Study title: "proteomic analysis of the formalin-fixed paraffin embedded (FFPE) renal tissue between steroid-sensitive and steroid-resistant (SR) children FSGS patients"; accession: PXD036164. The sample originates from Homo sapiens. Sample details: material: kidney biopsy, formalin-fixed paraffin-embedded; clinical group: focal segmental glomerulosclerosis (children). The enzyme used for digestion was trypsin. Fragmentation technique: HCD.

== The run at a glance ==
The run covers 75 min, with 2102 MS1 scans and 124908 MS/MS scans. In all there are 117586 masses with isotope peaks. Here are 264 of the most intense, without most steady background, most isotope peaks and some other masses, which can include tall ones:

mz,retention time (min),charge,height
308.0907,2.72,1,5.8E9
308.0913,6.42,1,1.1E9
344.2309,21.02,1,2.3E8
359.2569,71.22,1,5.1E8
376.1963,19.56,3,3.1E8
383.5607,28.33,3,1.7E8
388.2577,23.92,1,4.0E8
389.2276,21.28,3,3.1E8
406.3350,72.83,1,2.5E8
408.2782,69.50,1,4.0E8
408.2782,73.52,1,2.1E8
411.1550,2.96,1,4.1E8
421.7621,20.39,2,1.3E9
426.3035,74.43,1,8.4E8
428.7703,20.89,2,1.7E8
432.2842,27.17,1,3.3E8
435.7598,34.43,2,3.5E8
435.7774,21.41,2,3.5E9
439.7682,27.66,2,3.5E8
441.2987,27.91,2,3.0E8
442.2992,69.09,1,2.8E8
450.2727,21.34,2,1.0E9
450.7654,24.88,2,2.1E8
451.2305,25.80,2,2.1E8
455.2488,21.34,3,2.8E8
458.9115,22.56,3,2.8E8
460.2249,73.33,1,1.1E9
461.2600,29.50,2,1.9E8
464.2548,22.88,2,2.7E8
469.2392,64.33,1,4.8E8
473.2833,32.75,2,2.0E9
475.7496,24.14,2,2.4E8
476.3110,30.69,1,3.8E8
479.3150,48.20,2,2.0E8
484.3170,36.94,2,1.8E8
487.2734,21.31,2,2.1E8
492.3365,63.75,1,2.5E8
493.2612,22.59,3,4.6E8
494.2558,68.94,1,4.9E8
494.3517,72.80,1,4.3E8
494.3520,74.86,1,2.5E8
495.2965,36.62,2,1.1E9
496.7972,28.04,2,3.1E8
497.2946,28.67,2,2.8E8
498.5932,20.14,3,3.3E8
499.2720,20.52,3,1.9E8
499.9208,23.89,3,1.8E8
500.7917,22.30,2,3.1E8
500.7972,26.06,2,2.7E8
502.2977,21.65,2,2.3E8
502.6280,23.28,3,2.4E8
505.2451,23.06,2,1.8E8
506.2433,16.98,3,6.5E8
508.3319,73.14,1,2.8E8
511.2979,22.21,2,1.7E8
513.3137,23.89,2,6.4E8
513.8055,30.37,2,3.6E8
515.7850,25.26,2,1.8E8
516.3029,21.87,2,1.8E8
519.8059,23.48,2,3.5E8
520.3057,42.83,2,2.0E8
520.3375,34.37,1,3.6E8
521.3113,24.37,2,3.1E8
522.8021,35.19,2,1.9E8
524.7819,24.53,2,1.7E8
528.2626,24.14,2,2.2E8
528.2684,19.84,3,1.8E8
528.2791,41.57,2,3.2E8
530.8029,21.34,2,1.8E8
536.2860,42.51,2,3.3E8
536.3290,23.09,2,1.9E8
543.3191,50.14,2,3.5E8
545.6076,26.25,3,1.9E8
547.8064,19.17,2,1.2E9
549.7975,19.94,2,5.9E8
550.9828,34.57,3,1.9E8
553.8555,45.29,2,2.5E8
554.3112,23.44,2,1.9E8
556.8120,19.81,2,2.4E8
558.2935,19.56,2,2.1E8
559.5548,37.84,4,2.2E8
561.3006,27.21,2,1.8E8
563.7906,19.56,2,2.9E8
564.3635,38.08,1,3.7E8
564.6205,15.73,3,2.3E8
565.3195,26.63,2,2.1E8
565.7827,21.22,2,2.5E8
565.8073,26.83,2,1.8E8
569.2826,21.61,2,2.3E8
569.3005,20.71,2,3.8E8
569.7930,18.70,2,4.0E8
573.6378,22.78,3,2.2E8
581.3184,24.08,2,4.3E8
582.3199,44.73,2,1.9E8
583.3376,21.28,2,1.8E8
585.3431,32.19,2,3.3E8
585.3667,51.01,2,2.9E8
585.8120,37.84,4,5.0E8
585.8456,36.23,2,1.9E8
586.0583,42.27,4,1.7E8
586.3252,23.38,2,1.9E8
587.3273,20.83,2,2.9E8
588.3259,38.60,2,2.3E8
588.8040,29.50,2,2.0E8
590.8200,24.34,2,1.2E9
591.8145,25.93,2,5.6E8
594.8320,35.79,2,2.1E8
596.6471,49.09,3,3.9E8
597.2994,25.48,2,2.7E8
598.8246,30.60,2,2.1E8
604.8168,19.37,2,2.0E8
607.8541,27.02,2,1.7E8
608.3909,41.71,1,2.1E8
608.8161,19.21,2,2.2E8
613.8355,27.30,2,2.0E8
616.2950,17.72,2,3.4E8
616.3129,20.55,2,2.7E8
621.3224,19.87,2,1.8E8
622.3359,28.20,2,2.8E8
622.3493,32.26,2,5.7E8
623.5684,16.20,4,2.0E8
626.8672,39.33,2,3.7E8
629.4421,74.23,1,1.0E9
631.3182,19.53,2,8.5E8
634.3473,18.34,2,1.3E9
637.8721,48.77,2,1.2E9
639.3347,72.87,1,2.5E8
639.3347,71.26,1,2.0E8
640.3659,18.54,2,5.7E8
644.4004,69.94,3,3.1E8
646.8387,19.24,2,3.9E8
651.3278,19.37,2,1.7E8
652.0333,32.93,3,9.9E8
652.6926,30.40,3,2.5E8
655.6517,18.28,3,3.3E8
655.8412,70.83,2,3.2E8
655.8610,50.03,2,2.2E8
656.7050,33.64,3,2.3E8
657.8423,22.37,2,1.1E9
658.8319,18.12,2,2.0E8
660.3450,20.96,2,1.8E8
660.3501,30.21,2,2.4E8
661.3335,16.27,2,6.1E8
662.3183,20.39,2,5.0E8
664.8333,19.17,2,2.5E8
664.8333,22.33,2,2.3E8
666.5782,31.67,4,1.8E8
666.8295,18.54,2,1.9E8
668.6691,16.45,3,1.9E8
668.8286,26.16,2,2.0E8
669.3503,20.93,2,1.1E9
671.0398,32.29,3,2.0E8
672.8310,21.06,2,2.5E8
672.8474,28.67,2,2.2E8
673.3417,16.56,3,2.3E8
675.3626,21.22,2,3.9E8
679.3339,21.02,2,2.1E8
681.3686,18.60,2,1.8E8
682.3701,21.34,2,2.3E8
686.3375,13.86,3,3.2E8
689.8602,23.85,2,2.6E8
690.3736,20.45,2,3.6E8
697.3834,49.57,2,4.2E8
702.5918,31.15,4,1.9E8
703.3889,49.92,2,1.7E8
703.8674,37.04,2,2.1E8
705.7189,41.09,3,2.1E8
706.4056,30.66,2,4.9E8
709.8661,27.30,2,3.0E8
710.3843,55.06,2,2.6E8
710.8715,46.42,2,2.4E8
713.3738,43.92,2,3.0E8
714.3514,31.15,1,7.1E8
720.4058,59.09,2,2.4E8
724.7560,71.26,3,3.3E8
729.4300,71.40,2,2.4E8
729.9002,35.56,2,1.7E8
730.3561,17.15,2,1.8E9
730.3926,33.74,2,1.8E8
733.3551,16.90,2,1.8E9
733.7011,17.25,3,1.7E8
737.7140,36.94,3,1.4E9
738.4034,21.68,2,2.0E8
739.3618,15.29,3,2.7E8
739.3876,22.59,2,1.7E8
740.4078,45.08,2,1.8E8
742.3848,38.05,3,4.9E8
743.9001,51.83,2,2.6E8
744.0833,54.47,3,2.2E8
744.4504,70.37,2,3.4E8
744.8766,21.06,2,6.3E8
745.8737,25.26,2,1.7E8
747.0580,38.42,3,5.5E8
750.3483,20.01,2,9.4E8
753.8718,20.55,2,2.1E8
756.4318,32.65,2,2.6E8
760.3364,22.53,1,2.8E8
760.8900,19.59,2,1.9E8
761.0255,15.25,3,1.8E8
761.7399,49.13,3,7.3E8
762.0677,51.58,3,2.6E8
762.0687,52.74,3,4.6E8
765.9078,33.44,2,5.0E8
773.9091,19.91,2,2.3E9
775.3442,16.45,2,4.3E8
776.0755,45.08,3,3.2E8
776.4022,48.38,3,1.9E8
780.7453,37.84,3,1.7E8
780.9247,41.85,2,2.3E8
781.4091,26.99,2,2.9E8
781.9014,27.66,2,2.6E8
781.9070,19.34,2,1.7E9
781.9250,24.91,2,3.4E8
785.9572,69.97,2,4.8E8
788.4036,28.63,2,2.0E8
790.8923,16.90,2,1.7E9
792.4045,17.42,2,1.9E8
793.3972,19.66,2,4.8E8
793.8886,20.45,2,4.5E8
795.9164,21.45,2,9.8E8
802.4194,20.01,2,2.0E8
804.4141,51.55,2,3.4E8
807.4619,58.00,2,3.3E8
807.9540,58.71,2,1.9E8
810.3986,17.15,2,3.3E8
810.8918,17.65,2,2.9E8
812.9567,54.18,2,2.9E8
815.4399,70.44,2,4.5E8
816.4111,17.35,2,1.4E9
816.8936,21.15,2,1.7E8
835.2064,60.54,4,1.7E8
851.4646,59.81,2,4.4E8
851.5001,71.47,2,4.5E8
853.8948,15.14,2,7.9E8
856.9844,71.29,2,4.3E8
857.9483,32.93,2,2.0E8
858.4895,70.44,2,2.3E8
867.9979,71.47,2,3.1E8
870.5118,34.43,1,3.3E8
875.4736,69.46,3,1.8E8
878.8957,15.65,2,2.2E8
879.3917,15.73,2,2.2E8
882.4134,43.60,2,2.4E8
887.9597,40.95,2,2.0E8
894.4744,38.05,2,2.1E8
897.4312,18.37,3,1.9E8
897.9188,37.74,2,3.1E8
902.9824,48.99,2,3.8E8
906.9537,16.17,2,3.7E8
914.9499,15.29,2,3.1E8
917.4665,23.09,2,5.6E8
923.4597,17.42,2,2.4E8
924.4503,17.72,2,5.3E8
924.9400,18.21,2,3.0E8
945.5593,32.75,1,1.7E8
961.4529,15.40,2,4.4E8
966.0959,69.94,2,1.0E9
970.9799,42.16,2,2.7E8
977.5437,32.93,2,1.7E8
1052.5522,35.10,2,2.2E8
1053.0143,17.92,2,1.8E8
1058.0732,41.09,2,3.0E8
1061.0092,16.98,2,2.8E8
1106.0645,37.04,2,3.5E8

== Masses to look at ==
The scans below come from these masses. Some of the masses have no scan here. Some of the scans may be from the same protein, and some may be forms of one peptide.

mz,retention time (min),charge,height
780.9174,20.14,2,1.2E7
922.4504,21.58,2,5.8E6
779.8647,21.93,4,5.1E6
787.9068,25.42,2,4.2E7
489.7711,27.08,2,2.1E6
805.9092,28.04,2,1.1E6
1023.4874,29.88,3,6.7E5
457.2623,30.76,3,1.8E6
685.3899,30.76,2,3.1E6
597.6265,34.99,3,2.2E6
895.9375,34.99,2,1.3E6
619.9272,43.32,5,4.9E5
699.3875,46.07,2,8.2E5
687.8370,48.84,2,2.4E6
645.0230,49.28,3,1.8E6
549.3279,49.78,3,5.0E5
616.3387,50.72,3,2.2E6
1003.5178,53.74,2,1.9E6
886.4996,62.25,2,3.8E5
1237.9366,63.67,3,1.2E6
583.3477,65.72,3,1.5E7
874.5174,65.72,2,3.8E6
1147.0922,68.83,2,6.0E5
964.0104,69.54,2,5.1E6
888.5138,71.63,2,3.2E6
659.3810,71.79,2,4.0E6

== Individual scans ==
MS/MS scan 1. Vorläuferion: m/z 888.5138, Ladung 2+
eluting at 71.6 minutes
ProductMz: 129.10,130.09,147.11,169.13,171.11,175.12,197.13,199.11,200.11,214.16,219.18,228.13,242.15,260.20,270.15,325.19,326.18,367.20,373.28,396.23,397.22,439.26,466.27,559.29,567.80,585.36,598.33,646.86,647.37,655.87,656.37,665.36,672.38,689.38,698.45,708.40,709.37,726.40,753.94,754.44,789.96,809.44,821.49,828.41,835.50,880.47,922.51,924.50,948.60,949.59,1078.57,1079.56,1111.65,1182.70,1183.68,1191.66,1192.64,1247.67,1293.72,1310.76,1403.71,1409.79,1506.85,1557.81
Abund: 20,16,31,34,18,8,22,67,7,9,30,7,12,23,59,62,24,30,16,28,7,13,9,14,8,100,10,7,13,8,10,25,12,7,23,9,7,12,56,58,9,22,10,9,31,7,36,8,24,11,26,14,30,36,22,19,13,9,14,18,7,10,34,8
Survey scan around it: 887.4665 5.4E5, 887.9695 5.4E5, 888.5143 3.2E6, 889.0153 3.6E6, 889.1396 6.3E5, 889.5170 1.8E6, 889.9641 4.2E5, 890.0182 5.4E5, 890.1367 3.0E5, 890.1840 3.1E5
What it could be:
1. (fo)-GLAPVQAYLHIPDIIK: 85%
From: Pyruvate carboxylase, mitochondrial (PC, P11498)
Annotated peaks:
y1-H2O: 129.10
y1-NH3: 130.09
y1: 147.11
int PV-CO: 169.13
a2: 171.11
int PV: 197.13
b2: 199.11
int VQ: 228.13
a3: 242.15
y2: 260.20
b3: 270.15
int PVQ: 325.19
b4: 367.20
y3: 373.28
int APVQ: 396.23
int IPDI: 439.26
b5: 466.27
int PVQAY: 559.29
y5: 585.36
y11-H2O^2+: 646.86
y11-NH3^2+: 647.37
y11^2+: 655.87
y11^2+ iso1: 656.37
b7: 665.36
y6: 698.45
y13^2+: 753.94
b8: 828.41
y7: 835.50
b9-NH3: 924.50
y8: 948.60
b10: 1078.57
y9: 1111.65
y10: 1182.70
b11: 1191.66
y11-NH3: 1293.72
y11: 1310.76
b13: 1403.71
y12: 1409.79
y13: 1506.85

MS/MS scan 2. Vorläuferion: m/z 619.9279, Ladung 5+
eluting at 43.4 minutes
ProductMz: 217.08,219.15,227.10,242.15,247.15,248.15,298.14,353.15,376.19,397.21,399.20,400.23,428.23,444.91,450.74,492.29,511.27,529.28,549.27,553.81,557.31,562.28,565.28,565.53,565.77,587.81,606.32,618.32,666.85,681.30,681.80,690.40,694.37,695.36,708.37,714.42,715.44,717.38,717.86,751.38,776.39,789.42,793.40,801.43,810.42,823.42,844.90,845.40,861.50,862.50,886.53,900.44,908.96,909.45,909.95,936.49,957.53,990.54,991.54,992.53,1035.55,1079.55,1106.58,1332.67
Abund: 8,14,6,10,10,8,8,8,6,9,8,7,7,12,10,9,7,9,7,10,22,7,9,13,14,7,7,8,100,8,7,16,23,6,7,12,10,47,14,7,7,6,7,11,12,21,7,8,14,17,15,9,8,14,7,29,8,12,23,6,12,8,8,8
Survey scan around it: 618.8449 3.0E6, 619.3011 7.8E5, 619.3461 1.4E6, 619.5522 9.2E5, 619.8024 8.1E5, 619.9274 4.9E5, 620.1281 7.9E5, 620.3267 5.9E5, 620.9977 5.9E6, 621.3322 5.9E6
What it could be: no reliable match

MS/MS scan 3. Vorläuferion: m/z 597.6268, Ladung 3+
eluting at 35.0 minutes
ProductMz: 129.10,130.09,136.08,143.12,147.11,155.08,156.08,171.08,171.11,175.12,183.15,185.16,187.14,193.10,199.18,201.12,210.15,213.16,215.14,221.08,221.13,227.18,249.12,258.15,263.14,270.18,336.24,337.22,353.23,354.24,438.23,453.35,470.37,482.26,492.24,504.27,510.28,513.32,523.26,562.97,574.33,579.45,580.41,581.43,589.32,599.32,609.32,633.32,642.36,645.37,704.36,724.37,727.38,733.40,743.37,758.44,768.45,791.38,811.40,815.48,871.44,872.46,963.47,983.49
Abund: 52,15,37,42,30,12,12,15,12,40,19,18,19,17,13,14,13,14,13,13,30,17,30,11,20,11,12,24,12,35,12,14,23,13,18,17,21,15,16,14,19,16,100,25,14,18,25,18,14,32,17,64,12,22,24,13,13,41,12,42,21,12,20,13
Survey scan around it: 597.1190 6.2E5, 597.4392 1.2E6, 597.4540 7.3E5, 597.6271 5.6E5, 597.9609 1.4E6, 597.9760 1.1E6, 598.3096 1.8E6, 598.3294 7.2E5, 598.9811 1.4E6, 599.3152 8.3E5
What it could be:
1. K(me)FGYVDFESAEDLEK: 90%
From: Nucleolin (NCL, P19338)
Annotated peaks:
y1-H2O: 129.10
y1-NH3: 130.09
imm. Y: 136.08
y1: 147.11
y2-H2O: 258.15
y4: 504.27
b4: 510.28
y5: 633.32
y6: 704.36
b6: 724.37
y7: 791.38
b7: 871.44

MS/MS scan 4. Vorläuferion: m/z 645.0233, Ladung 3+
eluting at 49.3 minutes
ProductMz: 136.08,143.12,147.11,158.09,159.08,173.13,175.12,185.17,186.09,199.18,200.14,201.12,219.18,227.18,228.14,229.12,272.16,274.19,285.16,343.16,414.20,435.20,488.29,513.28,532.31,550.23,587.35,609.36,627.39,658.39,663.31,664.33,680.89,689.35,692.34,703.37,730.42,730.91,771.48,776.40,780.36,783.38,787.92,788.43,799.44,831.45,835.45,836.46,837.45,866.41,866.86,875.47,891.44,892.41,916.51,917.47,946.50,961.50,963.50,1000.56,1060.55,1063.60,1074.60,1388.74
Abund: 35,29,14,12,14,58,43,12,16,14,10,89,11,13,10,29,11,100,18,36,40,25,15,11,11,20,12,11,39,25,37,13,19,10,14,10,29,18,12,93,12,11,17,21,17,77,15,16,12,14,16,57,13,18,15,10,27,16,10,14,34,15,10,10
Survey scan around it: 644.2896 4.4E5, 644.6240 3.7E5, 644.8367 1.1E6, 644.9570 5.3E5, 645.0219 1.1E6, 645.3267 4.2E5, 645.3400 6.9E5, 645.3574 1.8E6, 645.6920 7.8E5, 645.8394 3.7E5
What it could be:
1. TGISDVFAK(me)NDLAVVDVR: 85%
From: Nucleolin (NCL, P19338)
Annotated peaks:
y1-NH3: 158.09
b2: 159.08
y1: 175.12
b3: 272.16
y2: 274.19
int NDL: 343.16
int NDLA: 414.20
y4: 488.29
y5: 587.35
y6: 658.39
y12^2+: 680.89
y13^2+: 730.42
y7: 771.48
y14^2+: 787.92
y14^2+ iso1: 788.43
y15^2+: 831.45
y17^2+: 916.51
y9: 1000.56

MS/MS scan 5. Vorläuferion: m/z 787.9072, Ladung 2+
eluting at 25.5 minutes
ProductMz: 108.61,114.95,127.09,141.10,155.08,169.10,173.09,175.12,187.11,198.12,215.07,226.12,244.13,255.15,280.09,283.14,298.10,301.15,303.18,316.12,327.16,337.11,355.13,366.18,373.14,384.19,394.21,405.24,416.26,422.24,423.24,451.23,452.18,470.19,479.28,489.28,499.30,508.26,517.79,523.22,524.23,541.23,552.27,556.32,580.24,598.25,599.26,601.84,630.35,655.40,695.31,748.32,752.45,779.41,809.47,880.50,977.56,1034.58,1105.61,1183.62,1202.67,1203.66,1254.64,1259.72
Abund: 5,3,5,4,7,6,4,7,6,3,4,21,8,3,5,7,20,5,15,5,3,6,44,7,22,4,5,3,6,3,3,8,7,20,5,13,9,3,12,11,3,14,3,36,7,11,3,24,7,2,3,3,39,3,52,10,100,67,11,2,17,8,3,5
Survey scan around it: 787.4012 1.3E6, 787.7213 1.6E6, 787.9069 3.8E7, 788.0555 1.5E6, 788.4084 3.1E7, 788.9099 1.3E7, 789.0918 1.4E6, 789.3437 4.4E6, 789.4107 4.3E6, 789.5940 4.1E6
What it could be:
1. (fo)-GETGPAGPAGPVGPVGAR: 80%
From: Collagen alpha-1(I) chain (COL1A1, P02452), if the peptide is right
Annotated peaks:
int GP-CO: 127.09
int PA-CO: 141.10
int GP: 155.08
int PA: 169.10
y1: 175.12
b2: 215.07
int GPA: 226.12
int GPAG: 283.14
b3-H2O: 298.10
y3: 303.18
int TGPA: 327.16
b4-H2O: 355.13
b4: 373.14
int PAGPA: 394.21
y9^2+: 405.24
int PAGPV: 422.24
int PAGPAG: 451.23
b5-H2O: 452.18
b5: 470.19
y11^2+: 489.28
y5: 499.30
y12^2+: 517.79
b6-H2O: 523.22
b6: 541.23
y6: 556.32
b7-H2O: 580.24
b7: 598.25
y14^2+: 601.84
y15^2+: 630.35
y7: 655.40
b9-H2O: 748.32
y8: 752.45
y9: 809.47
y10: 880.50
y11: 977.56
y12: 1034.58
y13: 1105.61
y14: 1202.67

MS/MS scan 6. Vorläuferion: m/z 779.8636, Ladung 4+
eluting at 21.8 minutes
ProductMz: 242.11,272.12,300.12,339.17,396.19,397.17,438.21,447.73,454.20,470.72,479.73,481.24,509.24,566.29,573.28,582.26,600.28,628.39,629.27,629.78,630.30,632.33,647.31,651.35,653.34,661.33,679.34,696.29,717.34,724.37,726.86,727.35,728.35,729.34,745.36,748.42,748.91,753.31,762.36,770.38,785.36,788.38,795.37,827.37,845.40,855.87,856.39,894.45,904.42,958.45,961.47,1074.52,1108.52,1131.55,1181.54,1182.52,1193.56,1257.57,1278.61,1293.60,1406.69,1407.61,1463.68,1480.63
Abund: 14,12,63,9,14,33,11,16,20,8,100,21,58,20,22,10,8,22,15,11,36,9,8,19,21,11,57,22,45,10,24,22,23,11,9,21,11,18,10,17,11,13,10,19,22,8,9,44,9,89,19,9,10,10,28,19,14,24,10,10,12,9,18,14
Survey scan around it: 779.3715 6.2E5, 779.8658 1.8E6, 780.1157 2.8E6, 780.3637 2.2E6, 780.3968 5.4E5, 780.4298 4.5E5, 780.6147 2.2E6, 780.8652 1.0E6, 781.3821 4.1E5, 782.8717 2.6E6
What it could be:
1. GLP(ox)GPP(ox)GAP(ox)GPQGFQGPP(ox)GEP(ox)GEP(ox)GASGPM(ox)GPR: 35%
From: Collagen alpha-1(I) chain (COL1A1, P02452), if the peptide is right
Annotated peaks:
int P(ox)GA: 242.11
int P(ox)GE: 300.12
int PP(ox)GA: 339.17
int P(ox)GPQ: 396.19
int PP(ox)GE: 397.17
y10-CH4SO^2+: 447.73
y10-H2O^2+: 470.72
y10^2+: 479.73
int P(ox)GPP(ox)GA: 509.24
y5: 573.28
int P(ox)GPQGF: 600.28
y13^2+: 629.27
y6: 630.30
a8: 651.35
y7-CH4SO: 653.34
b8-H2O: 661.33
b8: 679.34
y7: 717.34
y8-CH4SO: 724.37
y8: 788.38
y17-CH4SO^2+: 795.37
y17^2+: 827.37
y9: 845.40
y18^2+: 855.87
y10-CH4SO: 894.45
y10: 958.45
b12: 1074.52
b13: 1131.55
y13-CH4SO: 1193.56
y13: 1257.57
b14: 1278.61
b15: 1406.69
b16: 1463.68

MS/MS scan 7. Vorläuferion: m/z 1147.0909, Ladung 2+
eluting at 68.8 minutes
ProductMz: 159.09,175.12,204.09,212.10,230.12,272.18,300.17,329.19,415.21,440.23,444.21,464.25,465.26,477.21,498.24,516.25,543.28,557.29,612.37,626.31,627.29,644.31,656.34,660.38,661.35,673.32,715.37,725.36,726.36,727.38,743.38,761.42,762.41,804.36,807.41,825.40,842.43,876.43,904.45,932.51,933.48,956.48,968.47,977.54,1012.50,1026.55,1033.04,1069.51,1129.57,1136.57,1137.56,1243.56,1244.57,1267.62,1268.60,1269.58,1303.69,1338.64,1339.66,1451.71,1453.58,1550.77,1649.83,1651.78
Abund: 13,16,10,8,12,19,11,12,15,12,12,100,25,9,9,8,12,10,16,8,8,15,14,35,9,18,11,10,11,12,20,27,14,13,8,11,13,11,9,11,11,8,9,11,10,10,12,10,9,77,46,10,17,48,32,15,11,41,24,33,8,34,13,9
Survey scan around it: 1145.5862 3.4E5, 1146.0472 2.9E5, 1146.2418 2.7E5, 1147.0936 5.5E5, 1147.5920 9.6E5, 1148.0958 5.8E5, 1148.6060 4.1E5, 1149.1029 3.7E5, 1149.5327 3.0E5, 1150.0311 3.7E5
What it could be:
1. WLDTQVVLAMPYDTPVPGYK: 99%
From: Glycogen phosphorylase, brain form (PYGB, P11216)
Annotated peaks:
imm. W: 159.09
int TQ-H2O: 212.10
int TQ: 230.12
a2: 272.18
b2: 300.17
int TQV: 329.19
int DTQV: 444.21
y4: 464.25
b4-H2O: 498.24
b4: 516.25
b5-H2O: 626.31
b5-NH3: 627.29
b5: 644.31
y6: 660.38
int PYDTPV: 673.32
b6-H2O: 725.36
y13^2+: 726.36
b6: 743.38
y7: 761.42
b7-NH3: 825.40
b7: 842.43
b9: 1026.55
y10: 1136.57
y11: 1267.62
y12: 1338.64
y13: 1451.71
y14: 1550.77

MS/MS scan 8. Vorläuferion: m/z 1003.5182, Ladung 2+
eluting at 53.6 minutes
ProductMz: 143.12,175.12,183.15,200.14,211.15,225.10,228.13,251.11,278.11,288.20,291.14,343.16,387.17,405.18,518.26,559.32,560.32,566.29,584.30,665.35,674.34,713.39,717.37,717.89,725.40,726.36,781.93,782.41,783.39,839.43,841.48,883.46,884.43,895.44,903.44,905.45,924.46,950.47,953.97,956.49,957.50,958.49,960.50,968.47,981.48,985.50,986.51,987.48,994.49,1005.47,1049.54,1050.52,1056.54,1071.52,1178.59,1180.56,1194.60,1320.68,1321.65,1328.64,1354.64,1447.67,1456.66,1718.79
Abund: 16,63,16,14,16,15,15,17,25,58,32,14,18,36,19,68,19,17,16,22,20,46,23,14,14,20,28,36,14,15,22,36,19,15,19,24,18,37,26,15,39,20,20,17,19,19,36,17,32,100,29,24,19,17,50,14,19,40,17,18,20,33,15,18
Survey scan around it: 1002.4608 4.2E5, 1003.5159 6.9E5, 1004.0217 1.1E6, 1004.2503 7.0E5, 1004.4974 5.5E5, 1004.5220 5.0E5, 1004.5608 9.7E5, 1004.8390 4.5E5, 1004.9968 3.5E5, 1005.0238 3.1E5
What it could be:
1. VTQDELK(me)EVFEDAAEIR: 65%
2. VTQDELKE(me)VFEDAAEIR: 20%
From: Nucleolin (NCL, P19338)
Annotated peaks, taking the likeliest candidate:
y1: 175.12
y2: 288.20
y5: 559.32
y6: 674.34
y12^2+: 717.37
y14^2+: 839.43
y15^2+: 903.44
y8: 950.47
y16^2+: 953.97
b8: 957.50
prec-H2O^2+: 994.49
y9: 1049.54
b9: 1056.54
y10: 1178.59
y11: 1320.68
b12: 1447.67
b15: 1718.79

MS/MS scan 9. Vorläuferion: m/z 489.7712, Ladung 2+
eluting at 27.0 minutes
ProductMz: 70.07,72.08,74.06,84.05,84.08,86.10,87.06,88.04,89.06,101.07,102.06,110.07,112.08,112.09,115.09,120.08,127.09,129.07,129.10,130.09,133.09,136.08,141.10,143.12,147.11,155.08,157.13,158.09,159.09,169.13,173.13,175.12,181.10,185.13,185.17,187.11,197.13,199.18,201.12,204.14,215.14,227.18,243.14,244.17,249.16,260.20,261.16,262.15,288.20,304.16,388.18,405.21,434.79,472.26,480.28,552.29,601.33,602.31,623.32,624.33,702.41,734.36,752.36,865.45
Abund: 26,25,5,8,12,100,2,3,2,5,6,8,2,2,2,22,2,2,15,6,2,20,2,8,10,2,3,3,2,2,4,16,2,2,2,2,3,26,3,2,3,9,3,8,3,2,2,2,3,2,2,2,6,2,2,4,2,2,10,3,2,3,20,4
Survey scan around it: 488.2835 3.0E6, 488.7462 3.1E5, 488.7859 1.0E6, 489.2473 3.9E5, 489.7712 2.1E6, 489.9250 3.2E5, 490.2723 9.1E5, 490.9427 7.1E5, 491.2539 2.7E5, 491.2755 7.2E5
What it could be:
1. LLEAFTER: 99%
From: Golgi-specific brefeldin A-resistance guanine nucleotide exchange factor 1 (GBF1, Q92538)
Annotated peaks:
imm. T: 74.06
imm. E-H2O: 84.05
imm. L/I: 86.10
imm. E: 102.06
imm. F: 120.08
y1-NH3: 158.09
y1: 175.12
a2: 199.18
int LE-CO: 215.14
b2: 227.18
int LE: 243.14
y2: 304.16
y3-NH3: 388.18
y3: 405.21
y5: 623.32
y6: 752.36
y7: 865.45

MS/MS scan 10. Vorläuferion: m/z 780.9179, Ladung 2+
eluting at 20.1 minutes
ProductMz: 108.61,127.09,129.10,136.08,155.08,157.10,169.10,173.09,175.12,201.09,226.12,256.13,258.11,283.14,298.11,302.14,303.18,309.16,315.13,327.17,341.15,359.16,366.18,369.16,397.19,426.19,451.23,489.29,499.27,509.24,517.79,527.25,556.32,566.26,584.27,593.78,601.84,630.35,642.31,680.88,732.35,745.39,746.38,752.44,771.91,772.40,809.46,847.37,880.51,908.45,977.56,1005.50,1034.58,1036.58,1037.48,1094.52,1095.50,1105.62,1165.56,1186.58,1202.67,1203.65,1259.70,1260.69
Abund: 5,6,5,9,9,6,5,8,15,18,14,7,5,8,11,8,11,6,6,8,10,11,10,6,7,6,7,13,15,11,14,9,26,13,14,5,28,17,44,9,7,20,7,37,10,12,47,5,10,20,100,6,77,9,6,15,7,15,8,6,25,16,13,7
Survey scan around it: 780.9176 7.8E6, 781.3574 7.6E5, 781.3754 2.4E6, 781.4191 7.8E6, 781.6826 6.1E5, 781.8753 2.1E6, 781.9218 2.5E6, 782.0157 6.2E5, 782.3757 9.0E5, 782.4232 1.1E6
What it could be:
1. GE(me)TGPAGPAGPVGPVGAR: 90%
From: Collagen alpha-1(I) chain (COL1A1, P02452)
Annotated peaks:
int GP-CO: 127.09
int VG-CO: 129.10
int GP: 155.08
int VG: 157.10
int PA: 169.10
a2: 173.09
y1: 175.12
b2: 201.09
int GPA: 226.12
int TGP: 256.13
int GPAG: 283.14
b3: 302.14
y3: 303.18
int TGPA: 327.17
b4-H2O: 341.15
b4: 359.16
int PAGPAG: 451.23
y11^2+: 489.29
b6-H2O: 509.24
y12^2+: 517.79
b6: 527.25
y6: 556.32
b7-H2O: 566.26
b7: 584.27
y14^2+: 601.84
y15^2+: 630.35
y16^2+: 680.88
y8: 752.44
prec-H2O^2+: 771.91
prec-NH3^2+: 772.40
y9: 809.46
y10: 880.51
y11: 977.56
b12: 1005.50
y12: 1034.58
y13: 1105.62
y14: 1202.67
y15: 1259.70

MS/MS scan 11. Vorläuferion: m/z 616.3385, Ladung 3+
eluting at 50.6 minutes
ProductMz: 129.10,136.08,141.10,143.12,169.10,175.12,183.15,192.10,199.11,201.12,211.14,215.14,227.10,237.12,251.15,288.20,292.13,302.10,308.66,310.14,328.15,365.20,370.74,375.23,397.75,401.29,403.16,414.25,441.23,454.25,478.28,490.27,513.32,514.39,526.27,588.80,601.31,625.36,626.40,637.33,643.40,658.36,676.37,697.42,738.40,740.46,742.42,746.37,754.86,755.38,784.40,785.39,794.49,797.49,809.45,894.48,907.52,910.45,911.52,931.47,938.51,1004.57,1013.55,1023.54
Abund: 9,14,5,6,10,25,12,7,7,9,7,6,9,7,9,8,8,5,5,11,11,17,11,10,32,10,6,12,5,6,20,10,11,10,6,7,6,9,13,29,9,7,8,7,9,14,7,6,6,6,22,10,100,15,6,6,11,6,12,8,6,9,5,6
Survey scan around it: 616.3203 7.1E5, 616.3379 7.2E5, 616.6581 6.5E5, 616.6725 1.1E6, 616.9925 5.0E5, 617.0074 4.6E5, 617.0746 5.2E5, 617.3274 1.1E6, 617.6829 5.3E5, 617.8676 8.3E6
What it could be:
1. NLHIPTMENGPELILR: 99%
From: Branched-chain-amino-acid aminotransferase, mitochondrial (BCAT2, O15382)
Annotated peaks:
y1: 175.12
y2: 288.20
b3: 365.20
y6^2+: 370.74
y3: 401.29
b4: 478.28
y5: 643.40
b6-H2O: 658.36
b6: 676.37
y6: 740.46
y7: 797.49
y8: 911.52
y9-NH3: 1023.54
Apparently also in the isolation window: EGDFFFDSLR/2 at m/z 616.79, with b3 302.10, y3 375.23, y5 637.33, y6 784.40, y7 931.47

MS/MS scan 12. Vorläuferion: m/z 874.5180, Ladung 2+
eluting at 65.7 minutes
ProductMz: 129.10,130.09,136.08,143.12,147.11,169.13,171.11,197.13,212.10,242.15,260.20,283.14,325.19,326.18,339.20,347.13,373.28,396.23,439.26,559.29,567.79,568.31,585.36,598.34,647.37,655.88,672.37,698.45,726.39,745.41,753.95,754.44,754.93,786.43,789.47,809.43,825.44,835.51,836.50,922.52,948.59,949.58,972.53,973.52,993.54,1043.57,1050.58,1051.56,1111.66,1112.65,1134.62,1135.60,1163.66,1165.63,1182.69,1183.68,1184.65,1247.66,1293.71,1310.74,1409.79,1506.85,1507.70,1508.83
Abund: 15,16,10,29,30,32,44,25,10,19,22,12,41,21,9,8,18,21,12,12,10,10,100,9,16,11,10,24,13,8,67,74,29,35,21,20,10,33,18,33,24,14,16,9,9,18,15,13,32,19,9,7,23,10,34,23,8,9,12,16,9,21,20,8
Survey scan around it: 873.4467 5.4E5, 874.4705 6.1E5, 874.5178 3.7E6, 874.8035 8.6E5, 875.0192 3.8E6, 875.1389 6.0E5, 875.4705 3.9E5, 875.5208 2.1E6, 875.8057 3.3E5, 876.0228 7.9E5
Against scan 1, the neutral mass is about 27.99 Da lighter. Shared peaks include that scan's y6, y7, y8, y9, y10, y11, y11^2+ and y13^2+. Shifted by that mass: that scan's b2 to 171.11, b3 to 242.15, b4 to 339.20, b10 to 1050.58, b11 to 1163.66.
What it could be:
1. GLAPVQAYLHIPDIIK: 99%
From: Pyruvate carboxylase, mitochondrial (PC, P11498)
Annotated peaks:
y1-H2O: 129.10
y1-NH3: 130.09
imm. Y: 136.08
a2: 143.12
y1: 147.11
int PV-CO: 169.13
b2: 171.11
int PV: 197.13
b3: 242.15
y2: 260.20
int PVQ: 325.19
int IPD: 326.18
b4: 339.20
y3: 373.28
int APVQ: 396.23
y5: 585.36
y11-NH3^2+: 647.37
y11^2+: 655.88
y6: 698.45
y13^2+: 753.95
y14^2+: 789.47
y7: 835.51
y8: 948.59
b10: 1050.58
y9: 1111.66
b11: 1163.66
y10: 1182.69
y11-NH3: 1293.71
y11: 1310.74

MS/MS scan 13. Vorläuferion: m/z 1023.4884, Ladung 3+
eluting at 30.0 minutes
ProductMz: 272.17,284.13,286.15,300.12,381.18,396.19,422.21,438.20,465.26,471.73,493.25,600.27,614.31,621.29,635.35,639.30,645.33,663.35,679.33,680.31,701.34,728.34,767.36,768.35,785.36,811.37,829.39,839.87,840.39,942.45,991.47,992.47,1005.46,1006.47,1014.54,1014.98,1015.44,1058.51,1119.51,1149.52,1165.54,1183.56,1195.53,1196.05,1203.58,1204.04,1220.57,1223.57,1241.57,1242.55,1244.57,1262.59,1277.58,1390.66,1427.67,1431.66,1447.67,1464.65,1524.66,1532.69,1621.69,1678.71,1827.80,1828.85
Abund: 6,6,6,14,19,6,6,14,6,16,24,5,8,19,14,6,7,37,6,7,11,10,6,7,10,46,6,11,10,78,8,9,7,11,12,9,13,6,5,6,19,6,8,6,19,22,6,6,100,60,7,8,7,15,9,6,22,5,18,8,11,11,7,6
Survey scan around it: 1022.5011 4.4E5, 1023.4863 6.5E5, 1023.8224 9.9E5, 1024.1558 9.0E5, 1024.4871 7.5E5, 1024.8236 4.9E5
What it could be:
1. GLP(ox)GPPGAP(ox)GPQGFQGPPGEP(ox)GEP(ox)GASGPMGPR: 35%
From: Collagen alpha-1(I) chain (COL1A1, P02452), if the peptide is right
Annotated peaks:
y2: 272.17
int GEP(ox): 300.12
int PPGE: 381.18
int P(ox)GPPG: 422.21
y10^2+: 471.73
y6: 614.31
y13^2+: 621.29
a8: 635.35
b8-H2O: 645.33
b8: 663.35
y7: 701.34
y17^2+: 811.37
y9: 829.39
y18^2+: 839.87
y10: 942.45
b12: 1058.51
y13-H2O: 1223.57
y13: 1241.57
b14: 1262.59
b15: 1390.66
y16: 1524.66

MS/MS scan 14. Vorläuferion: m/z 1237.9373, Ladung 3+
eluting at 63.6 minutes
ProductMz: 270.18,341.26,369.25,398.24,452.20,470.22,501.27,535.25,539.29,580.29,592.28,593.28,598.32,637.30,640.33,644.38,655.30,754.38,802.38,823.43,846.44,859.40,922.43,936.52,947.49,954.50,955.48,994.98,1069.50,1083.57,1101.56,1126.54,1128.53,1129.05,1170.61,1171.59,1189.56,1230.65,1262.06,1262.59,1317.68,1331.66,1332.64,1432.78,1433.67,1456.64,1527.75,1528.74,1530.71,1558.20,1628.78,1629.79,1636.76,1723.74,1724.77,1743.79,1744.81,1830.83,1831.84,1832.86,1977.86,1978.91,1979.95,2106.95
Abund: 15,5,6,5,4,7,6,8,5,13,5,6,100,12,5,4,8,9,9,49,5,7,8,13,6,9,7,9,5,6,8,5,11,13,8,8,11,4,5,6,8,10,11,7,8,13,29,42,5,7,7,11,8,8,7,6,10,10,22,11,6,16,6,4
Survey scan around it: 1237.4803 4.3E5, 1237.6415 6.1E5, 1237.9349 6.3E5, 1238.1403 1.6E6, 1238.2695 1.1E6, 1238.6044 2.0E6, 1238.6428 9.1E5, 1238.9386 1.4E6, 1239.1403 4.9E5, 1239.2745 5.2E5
What it could be:
1. TGDAGPVGPP(ox)GPP(ox)GPP(ox)GPP(ox)GPPSAGFDFSFLPQPPQEK: 30%
From: Collagen alpha-1(I) chain (COL1A1, P02452), if the peptide is right
Annotated peaks:
y4: 501.27
int PP(ox)GPP(ox)G: 535.25
y5: 598.32
b8-H2O: 637.30
b8: 655.30
y7: 823.43
b11: 922.43
y8: 936.52
y18^2+: 994.98
y9: 1083.57
y10: 1170.61
b14: 1189.56
y11: 1317.68
b17: 1456.64

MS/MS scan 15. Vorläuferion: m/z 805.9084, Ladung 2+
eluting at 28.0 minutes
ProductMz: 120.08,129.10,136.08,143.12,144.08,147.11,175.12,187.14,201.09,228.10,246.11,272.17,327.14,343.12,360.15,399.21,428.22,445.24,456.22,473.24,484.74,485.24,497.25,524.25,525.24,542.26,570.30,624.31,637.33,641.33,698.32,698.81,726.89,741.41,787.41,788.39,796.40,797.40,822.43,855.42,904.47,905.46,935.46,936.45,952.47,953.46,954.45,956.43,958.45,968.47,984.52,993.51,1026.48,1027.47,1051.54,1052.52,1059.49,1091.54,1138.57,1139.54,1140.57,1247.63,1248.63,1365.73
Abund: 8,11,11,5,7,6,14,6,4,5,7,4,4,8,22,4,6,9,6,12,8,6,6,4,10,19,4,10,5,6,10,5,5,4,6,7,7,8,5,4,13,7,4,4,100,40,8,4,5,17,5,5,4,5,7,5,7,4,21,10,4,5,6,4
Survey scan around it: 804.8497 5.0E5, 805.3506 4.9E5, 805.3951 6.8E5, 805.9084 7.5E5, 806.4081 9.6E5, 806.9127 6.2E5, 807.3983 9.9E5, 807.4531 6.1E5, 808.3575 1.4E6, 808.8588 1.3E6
What it could be:
1. (cam)-STGGISVPGPMGPSGPR: 70%
From: Collagen alpha-1(I) chain (COL1A1, P02452), if the peptide is right
Annotated peaks:
y1: 175.12
b2-H2O: 228.10
b2: 246.11
y2: 272.17
b4: 360.15
a5: 445.24
b5: 473.24
b6-H2O: 542.26
y6: 570.30
b7-H2O: 641.33
prec-NH3^2+: 797.40
y9: 855.42
y10: 952.47
y11: 1051.54
y12: 1138.57

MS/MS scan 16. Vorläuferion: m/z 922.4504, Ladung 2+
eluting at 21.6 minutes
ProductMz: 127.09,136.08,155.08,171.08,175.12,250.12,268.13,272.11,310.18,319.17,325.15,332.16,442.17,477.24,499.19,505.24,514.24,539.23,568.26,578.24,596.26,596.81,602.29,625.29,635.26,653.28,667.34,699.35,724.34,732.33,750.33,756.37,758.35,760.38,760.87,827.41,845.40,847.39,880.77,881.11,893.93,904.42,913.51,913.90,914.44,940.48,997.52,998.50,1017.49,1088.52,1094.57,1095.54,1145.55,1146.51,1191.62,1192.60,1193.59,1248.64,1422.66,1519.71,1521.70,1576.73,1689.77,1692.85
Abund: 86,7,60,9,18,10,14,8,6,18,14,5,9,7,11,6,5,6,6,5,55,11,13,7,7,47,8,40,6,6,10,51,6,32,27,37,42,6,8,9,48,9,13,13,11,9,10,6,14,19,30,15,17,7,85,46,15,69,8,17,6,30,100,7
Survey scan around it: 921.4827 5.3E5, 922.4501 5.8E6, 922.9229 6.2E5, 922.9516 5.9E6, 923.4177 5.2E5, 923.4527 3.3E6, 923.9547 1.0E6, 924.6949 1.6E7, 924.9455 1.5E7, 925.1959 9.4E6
What it could be: none found

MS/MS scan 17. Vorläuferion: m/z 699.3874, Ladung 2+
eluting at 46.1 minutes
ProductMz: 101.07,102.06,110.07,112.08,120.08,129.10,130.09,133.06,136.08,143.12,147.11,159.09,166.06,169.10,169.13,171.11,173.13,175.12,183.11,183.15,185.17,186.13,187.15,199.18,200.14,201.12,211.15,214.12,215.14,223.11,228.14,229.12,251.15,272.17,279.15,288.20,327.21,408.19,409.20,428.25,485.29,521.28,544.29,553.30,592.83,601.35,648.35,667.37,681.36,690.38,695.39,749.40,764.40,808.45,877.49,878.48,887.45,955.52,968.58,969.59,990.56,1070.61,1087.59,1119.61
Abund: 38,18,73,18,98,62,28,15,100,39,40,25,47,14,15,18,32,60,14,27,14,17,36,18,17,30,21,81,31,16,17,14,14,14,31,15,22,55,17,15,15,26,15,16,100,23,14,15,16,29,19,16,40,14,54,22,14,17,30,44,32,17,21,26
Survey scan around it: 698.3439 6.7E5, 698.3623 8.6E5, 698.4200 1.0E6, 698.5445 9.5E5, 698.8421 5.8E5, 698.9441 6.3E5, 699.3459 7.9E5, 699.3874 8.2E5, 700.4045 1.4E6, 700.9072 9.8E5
What it could be:
1. (fo)-HLEIIYAINQR: 85%
From: Glycogen phosphorylase, brain form (PYGB, P11216)
Annotated peaks:
imm. Q: 101.07
imm. E: 102.06
imm. H: 110.07
imm. Y: 136.08
b1: 166.06
y1: 175.12
a2: 251.15
b2: 279.15
b3: 408.19
b4: 521.28
y5: 601.35
prec-H2O^2+: 690.38
y6: 764.40
y7: 877.49
y8: 990.56
y9: 1119.61

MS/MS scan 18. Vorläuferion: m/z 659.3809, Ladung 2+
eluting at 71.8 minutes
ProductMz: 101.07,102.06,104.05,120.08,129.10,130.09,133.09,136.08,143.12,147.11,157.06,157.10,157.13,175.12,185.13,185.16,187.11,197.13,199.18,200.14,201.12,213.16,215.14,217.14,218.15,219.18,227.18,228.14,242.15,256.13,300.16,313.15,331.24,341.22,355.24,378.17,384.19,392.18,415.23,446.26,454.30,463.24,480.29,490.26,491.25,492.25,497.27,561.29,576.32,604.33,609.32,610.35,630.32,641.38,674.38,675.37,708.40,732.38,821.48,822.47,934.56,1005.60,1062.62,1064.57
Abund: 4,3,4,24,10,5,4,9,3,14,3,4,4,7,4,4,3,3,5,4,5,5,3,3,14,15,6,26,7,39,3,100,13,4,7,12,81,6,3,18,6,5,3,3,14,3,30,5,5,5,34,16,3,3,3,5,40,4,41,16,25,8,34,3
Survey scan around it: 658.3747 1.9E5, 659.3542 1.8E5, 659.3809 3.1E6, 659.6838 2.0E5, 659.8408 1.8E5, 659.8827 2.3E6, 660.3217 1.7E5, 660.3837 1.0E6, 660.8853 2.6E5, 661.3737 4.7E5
What it could be:
1. (fo)-GAVGALLVYDIAK: 90%
From: Ras-related protein Rab-11B (RAB11B, Q15907) (or a close relative)
Annotated peaks:
y1-H2O: 129.10
y1-NH3: 130.09
imm. Y: 136.08
y1: 147.11
b2: 157.06
int VG: 157.10
int AL-CO: 157.13
int AL: 185.13
int LV-CO: 185.16
int LL-CO: 199.18
y2-H2O: 200.14
y2-NH3: 201.12
int LV: 213.16
y2: 218.15
int LL: 227.18
a3: 228.14
int GAL: 242.15
b3: 256.13
int DIA: 300.16
b4: 313.15
y3: 331.24
int VGAL: 341.22
int VYD: 378.17
b5: 384.19
int YDI: 392.18
y4: 446.26
int LVYD: 491.25
b6: 497.27
y5: 609.32
y6: 708.40
y7: 821.48
y8: 934.56
y9: 1005.60
y10: 1062.62

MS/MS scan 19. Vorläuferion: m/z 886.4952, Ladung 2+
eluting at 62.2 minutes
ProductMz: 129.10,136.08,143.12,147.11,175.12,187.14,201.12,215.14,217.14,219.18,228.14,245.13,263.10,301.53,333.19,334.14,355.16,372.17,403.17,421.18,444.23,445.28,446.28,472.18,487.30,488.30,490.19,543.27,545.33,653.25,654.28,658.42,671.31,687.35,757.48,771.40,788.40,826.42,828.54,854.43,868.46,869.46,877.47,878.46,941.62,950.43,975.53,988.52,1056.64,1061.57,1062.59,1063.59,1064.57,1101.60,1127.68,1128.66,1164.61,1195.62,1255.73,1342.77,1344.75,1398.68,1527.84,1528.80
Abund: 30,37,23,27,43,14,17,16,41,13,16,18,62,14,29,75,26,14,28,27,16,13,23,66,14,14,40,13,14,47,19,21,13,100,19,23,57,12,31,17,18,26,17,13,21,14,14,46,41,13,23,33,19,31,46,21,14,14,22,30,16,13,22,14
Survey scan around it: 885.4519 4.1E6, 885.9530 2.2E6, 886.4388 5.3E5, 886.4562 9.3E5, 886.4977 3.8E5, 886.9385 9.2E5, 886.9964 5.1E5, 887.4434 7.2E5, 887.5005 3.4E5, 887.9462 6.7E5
What it could be:
1. MIGGASQADLAVLVISAR: 99%
From: Eukaryotic peptide chain release factor GTP-binding subunit ERF3B (GSPT2, Q8IYD1) (or a close relative)
Annotated peaks:
y1: 175.12
a2: 217.14
b2: 245.13
y3: 333.19
y4: 446.28
y5: 545.33
y6: 658.42
y7: 757.48
y8: 828.54
prec-H2O^2+: 877.47
y9: 941.62
y10: 1056.64
y11: 1127.68
y12: 1255.73
y13: 1342.77
y16: 1527.84

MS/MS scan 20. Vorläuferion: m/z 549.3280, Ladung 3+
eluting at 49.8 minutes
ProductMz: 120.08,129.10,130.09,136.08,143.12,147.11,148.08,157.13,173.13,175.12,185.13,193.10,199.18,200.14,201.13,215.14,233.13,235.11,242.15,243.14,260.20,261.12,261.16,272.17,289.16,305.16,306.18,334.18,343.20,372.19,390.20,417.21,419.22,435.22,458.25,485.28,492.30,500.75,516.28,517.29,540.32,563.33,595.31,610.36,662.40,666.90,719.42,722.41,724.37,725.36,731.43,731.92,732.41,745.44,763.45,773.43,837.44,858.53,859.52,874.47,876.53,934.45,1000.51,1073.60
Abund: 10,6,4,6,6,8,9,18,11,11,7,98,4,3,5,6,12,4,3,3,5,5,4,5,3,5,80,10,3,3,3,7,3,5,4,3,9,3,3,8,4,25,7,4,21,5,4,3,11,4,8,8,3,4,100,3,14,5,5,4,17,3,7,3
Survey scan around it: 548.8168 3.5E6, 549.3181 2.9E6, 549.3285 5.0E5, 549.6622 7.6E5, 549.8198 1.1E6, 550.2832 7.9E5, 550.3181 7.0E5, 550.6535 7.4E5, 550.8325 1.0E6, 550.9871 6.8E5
What it could be:
1. ALELTGLK(me)VFGNEIK: 25%
2. ALELTGLKVFGNE(me)IK: 10%
From: Nucleolin (NCL, P19338), if the peptide is right
Annotated peaks, taking the likeliest candidate:
imm. F: 120.08
y1-H2O: 129.10
y1-NH3: 130.09
y1: 147.11
a2: 157.13
b2: 185.13
y4-H2O^2+: 243.14
y2: 260.20
b11-H2O^2+: 563.33
y11^2+: 610.36
y12^2+: 666.90
y13^2+: 731.43

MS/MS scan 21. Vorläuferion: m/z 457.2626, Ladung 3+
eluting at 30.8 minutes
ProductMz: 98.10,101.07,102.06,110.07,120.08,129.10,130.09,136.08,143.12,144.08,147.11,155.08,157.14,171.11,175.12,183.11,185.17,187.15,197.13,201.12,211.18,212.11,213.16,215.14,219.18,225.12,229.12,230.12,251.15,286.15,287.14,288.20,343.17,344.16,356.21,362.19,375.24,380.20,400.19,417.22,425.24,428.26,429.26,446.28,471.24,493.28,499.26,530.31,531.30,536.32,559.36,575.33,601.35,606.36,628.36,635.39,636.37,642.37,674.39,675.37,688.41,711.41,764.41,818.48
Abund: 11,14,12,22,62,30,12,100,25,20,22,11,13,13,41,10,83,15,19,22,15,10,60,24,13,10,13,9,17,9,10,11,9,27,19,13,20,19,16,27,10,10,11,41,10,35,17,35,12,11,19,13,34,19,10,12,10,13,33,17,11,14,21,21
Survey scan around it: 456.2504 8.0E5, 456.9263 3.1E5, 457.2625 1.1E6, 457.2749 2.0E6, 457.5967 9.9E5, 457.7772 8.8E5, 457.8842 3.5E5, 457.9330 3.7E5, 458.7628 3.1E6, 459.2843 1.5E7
Against scan 17, this peptide measures about 27.99 Da lighter. Shared peaks include that scan's y1, y5 and y6. Moved by the same mass: scan 17's b2 to 251.15, b3 to 380.20, b4 to 493.28.
What it could be:
1. HLEIIYAINQR: 99%
From: Glycogen phosphorylase, brain form (PYGB, P11216)
Annotated peaks:
imm. Q: 101.07
imm. E: 102.06
imm. H: 110.07
imm. Y: 136.08
y1: 175.12
b2: 251.15
b3-H2O: 362.19
b3: 380.20
y3: 417.22
b4: 493.28
y4: 530.31
y5: 601.35
b5: 606.36
y6: 764.41

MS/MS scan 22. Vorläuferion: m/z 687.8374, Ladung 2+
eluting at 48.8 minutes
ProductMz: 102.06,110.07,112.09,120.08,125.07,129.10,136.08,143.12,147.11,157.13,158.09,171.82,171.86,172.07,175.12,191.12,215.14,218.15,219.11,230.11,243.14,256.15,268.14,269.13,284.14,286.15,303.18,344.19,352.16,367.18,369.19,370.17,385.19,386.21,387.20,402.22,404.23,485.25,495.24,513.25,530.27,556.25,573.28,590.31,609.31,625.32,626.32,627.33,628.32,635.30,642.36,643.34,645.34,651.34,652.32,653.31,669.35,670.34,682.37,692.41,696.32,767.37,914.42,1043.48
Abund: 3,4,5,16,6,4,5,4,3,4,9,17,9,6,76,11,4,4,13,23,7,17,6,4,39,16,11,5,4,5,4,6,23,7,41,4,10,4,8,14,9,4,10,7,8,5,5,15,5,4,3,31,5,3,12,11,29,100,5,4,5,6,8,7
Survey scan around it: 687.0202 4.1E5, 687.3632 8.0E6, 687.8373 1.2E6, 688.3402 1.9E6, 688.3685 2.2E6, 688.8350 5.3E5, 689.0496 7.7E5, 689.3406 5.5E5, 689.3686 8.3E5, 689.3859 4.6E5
What it could be:
1. AFIEFASFEDAK: 85%
From: Nucleolin (NCL, P19338)
Annotated peaks:
imm. E: 102.06
imm. F: 120.08
y1-H2O: 129.10
y1: 147.11
a2: 191.12
y2: 218.15
b2: 219.11
b5-H2O: 590.31
y11^2+: 652.32
y6: 696.32
y7: 767.37
y8: 914.42
y9: 1043.48

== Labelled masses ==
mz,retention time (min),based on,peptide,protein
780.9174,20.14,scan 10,GE(me)TGPAGPAGPVGPVGAR,COL1A1
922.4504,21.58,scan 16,no label,-
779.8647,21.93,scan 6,GLP(ox)GPP(ox)GAP(ox)GPQGFQGPP(ox)GEP(ox)GEP(ox)GASGPM(ox)GPR (only a guess),"COL1A1, if the peptide is right"
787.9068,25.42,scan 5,(fo)-GETGPAGPAGPVGPVGAR (uncertain),"COL1A1, if the peptide is right"
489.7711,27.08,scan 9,LLEAFTER,GBF1
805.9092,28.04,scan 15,(cam)-STGGISVPGPMGPSGPR (uncertain),"COL1A1, if the peptide is right"
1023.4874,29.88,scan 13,GLP(ox)GPPGAP(ox)GPQGFQGPPGEP(ox)GEP(ox)GASGPMGPR (only a guess),"COL1A1, if the peptide is right"
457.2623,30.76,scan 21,HLEIIYAINQR,PYGB
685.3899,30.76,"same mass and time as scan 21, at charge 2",HLEIIYAINQR,PYGB
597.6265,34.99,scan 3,K(me)FGYVDFESAEDLEK,NCL
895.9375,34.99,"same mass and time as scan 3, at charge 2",K(me)FGYVDFESAEDLEK,NCL
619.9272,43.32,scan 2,no label,-
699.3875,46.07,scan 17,(fo)-HLEIIYAINQR,PYGB
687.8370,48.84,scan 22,AFIEFASFEDAK,NCL
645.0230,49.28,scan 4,TGISDVFAK(me)NDLAVVDVR,NCL
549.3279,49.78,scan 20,ALELTGLK(me)VFGNEIK (only a guess),"NCL, if the peptide is right"
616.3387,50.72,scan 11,NLHIPTMENGPELILR,BCAT2
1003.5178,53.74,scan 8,VTQDELK(me)EVFEDAAEIR (site uncertain),NCL
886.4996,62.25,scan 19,MIGGASQADLAVLVISAR,GSPT2 (or a close relative)
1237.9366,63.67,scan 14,TGDAGPVGPP(ox)GPP(ox)GPP(ox)GPP(ox)GPPSAGFDFSFLPQPPQEK (only a guess),"COL1A1, if the peptide is right"
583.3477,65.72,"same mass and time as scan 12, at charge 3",GLAPVQAYLHIPDIIK,PC
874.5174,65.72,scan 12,GLAPVQAYLHIPDIIK,PC
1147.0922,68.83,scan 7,WLDTQVVLAMPYDTPVPGYK,PYGB
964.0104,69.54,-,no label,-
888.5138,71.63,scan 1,(fo)-GLAPVQAYLHIPDIIK,PC
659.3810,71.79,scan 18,(fo)-GAVGALLVYDIAK,RAB11B (or a close relative)

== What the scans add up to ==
- Scans 3, 4, 8 and 22: 4 peptides of Nucleolin (NCL, P19338). These scans cover residues 325-342, 348-362, 404-420 and 526-537 of its 710 residues. Scan 20 may belong here too.
- Scans 7, 17 and 21: 2 peptides of Glycogen phosphorylase, brain form (PYGB, P11216). These scans cover residues 216-235 and 400-410 of its 843 residues.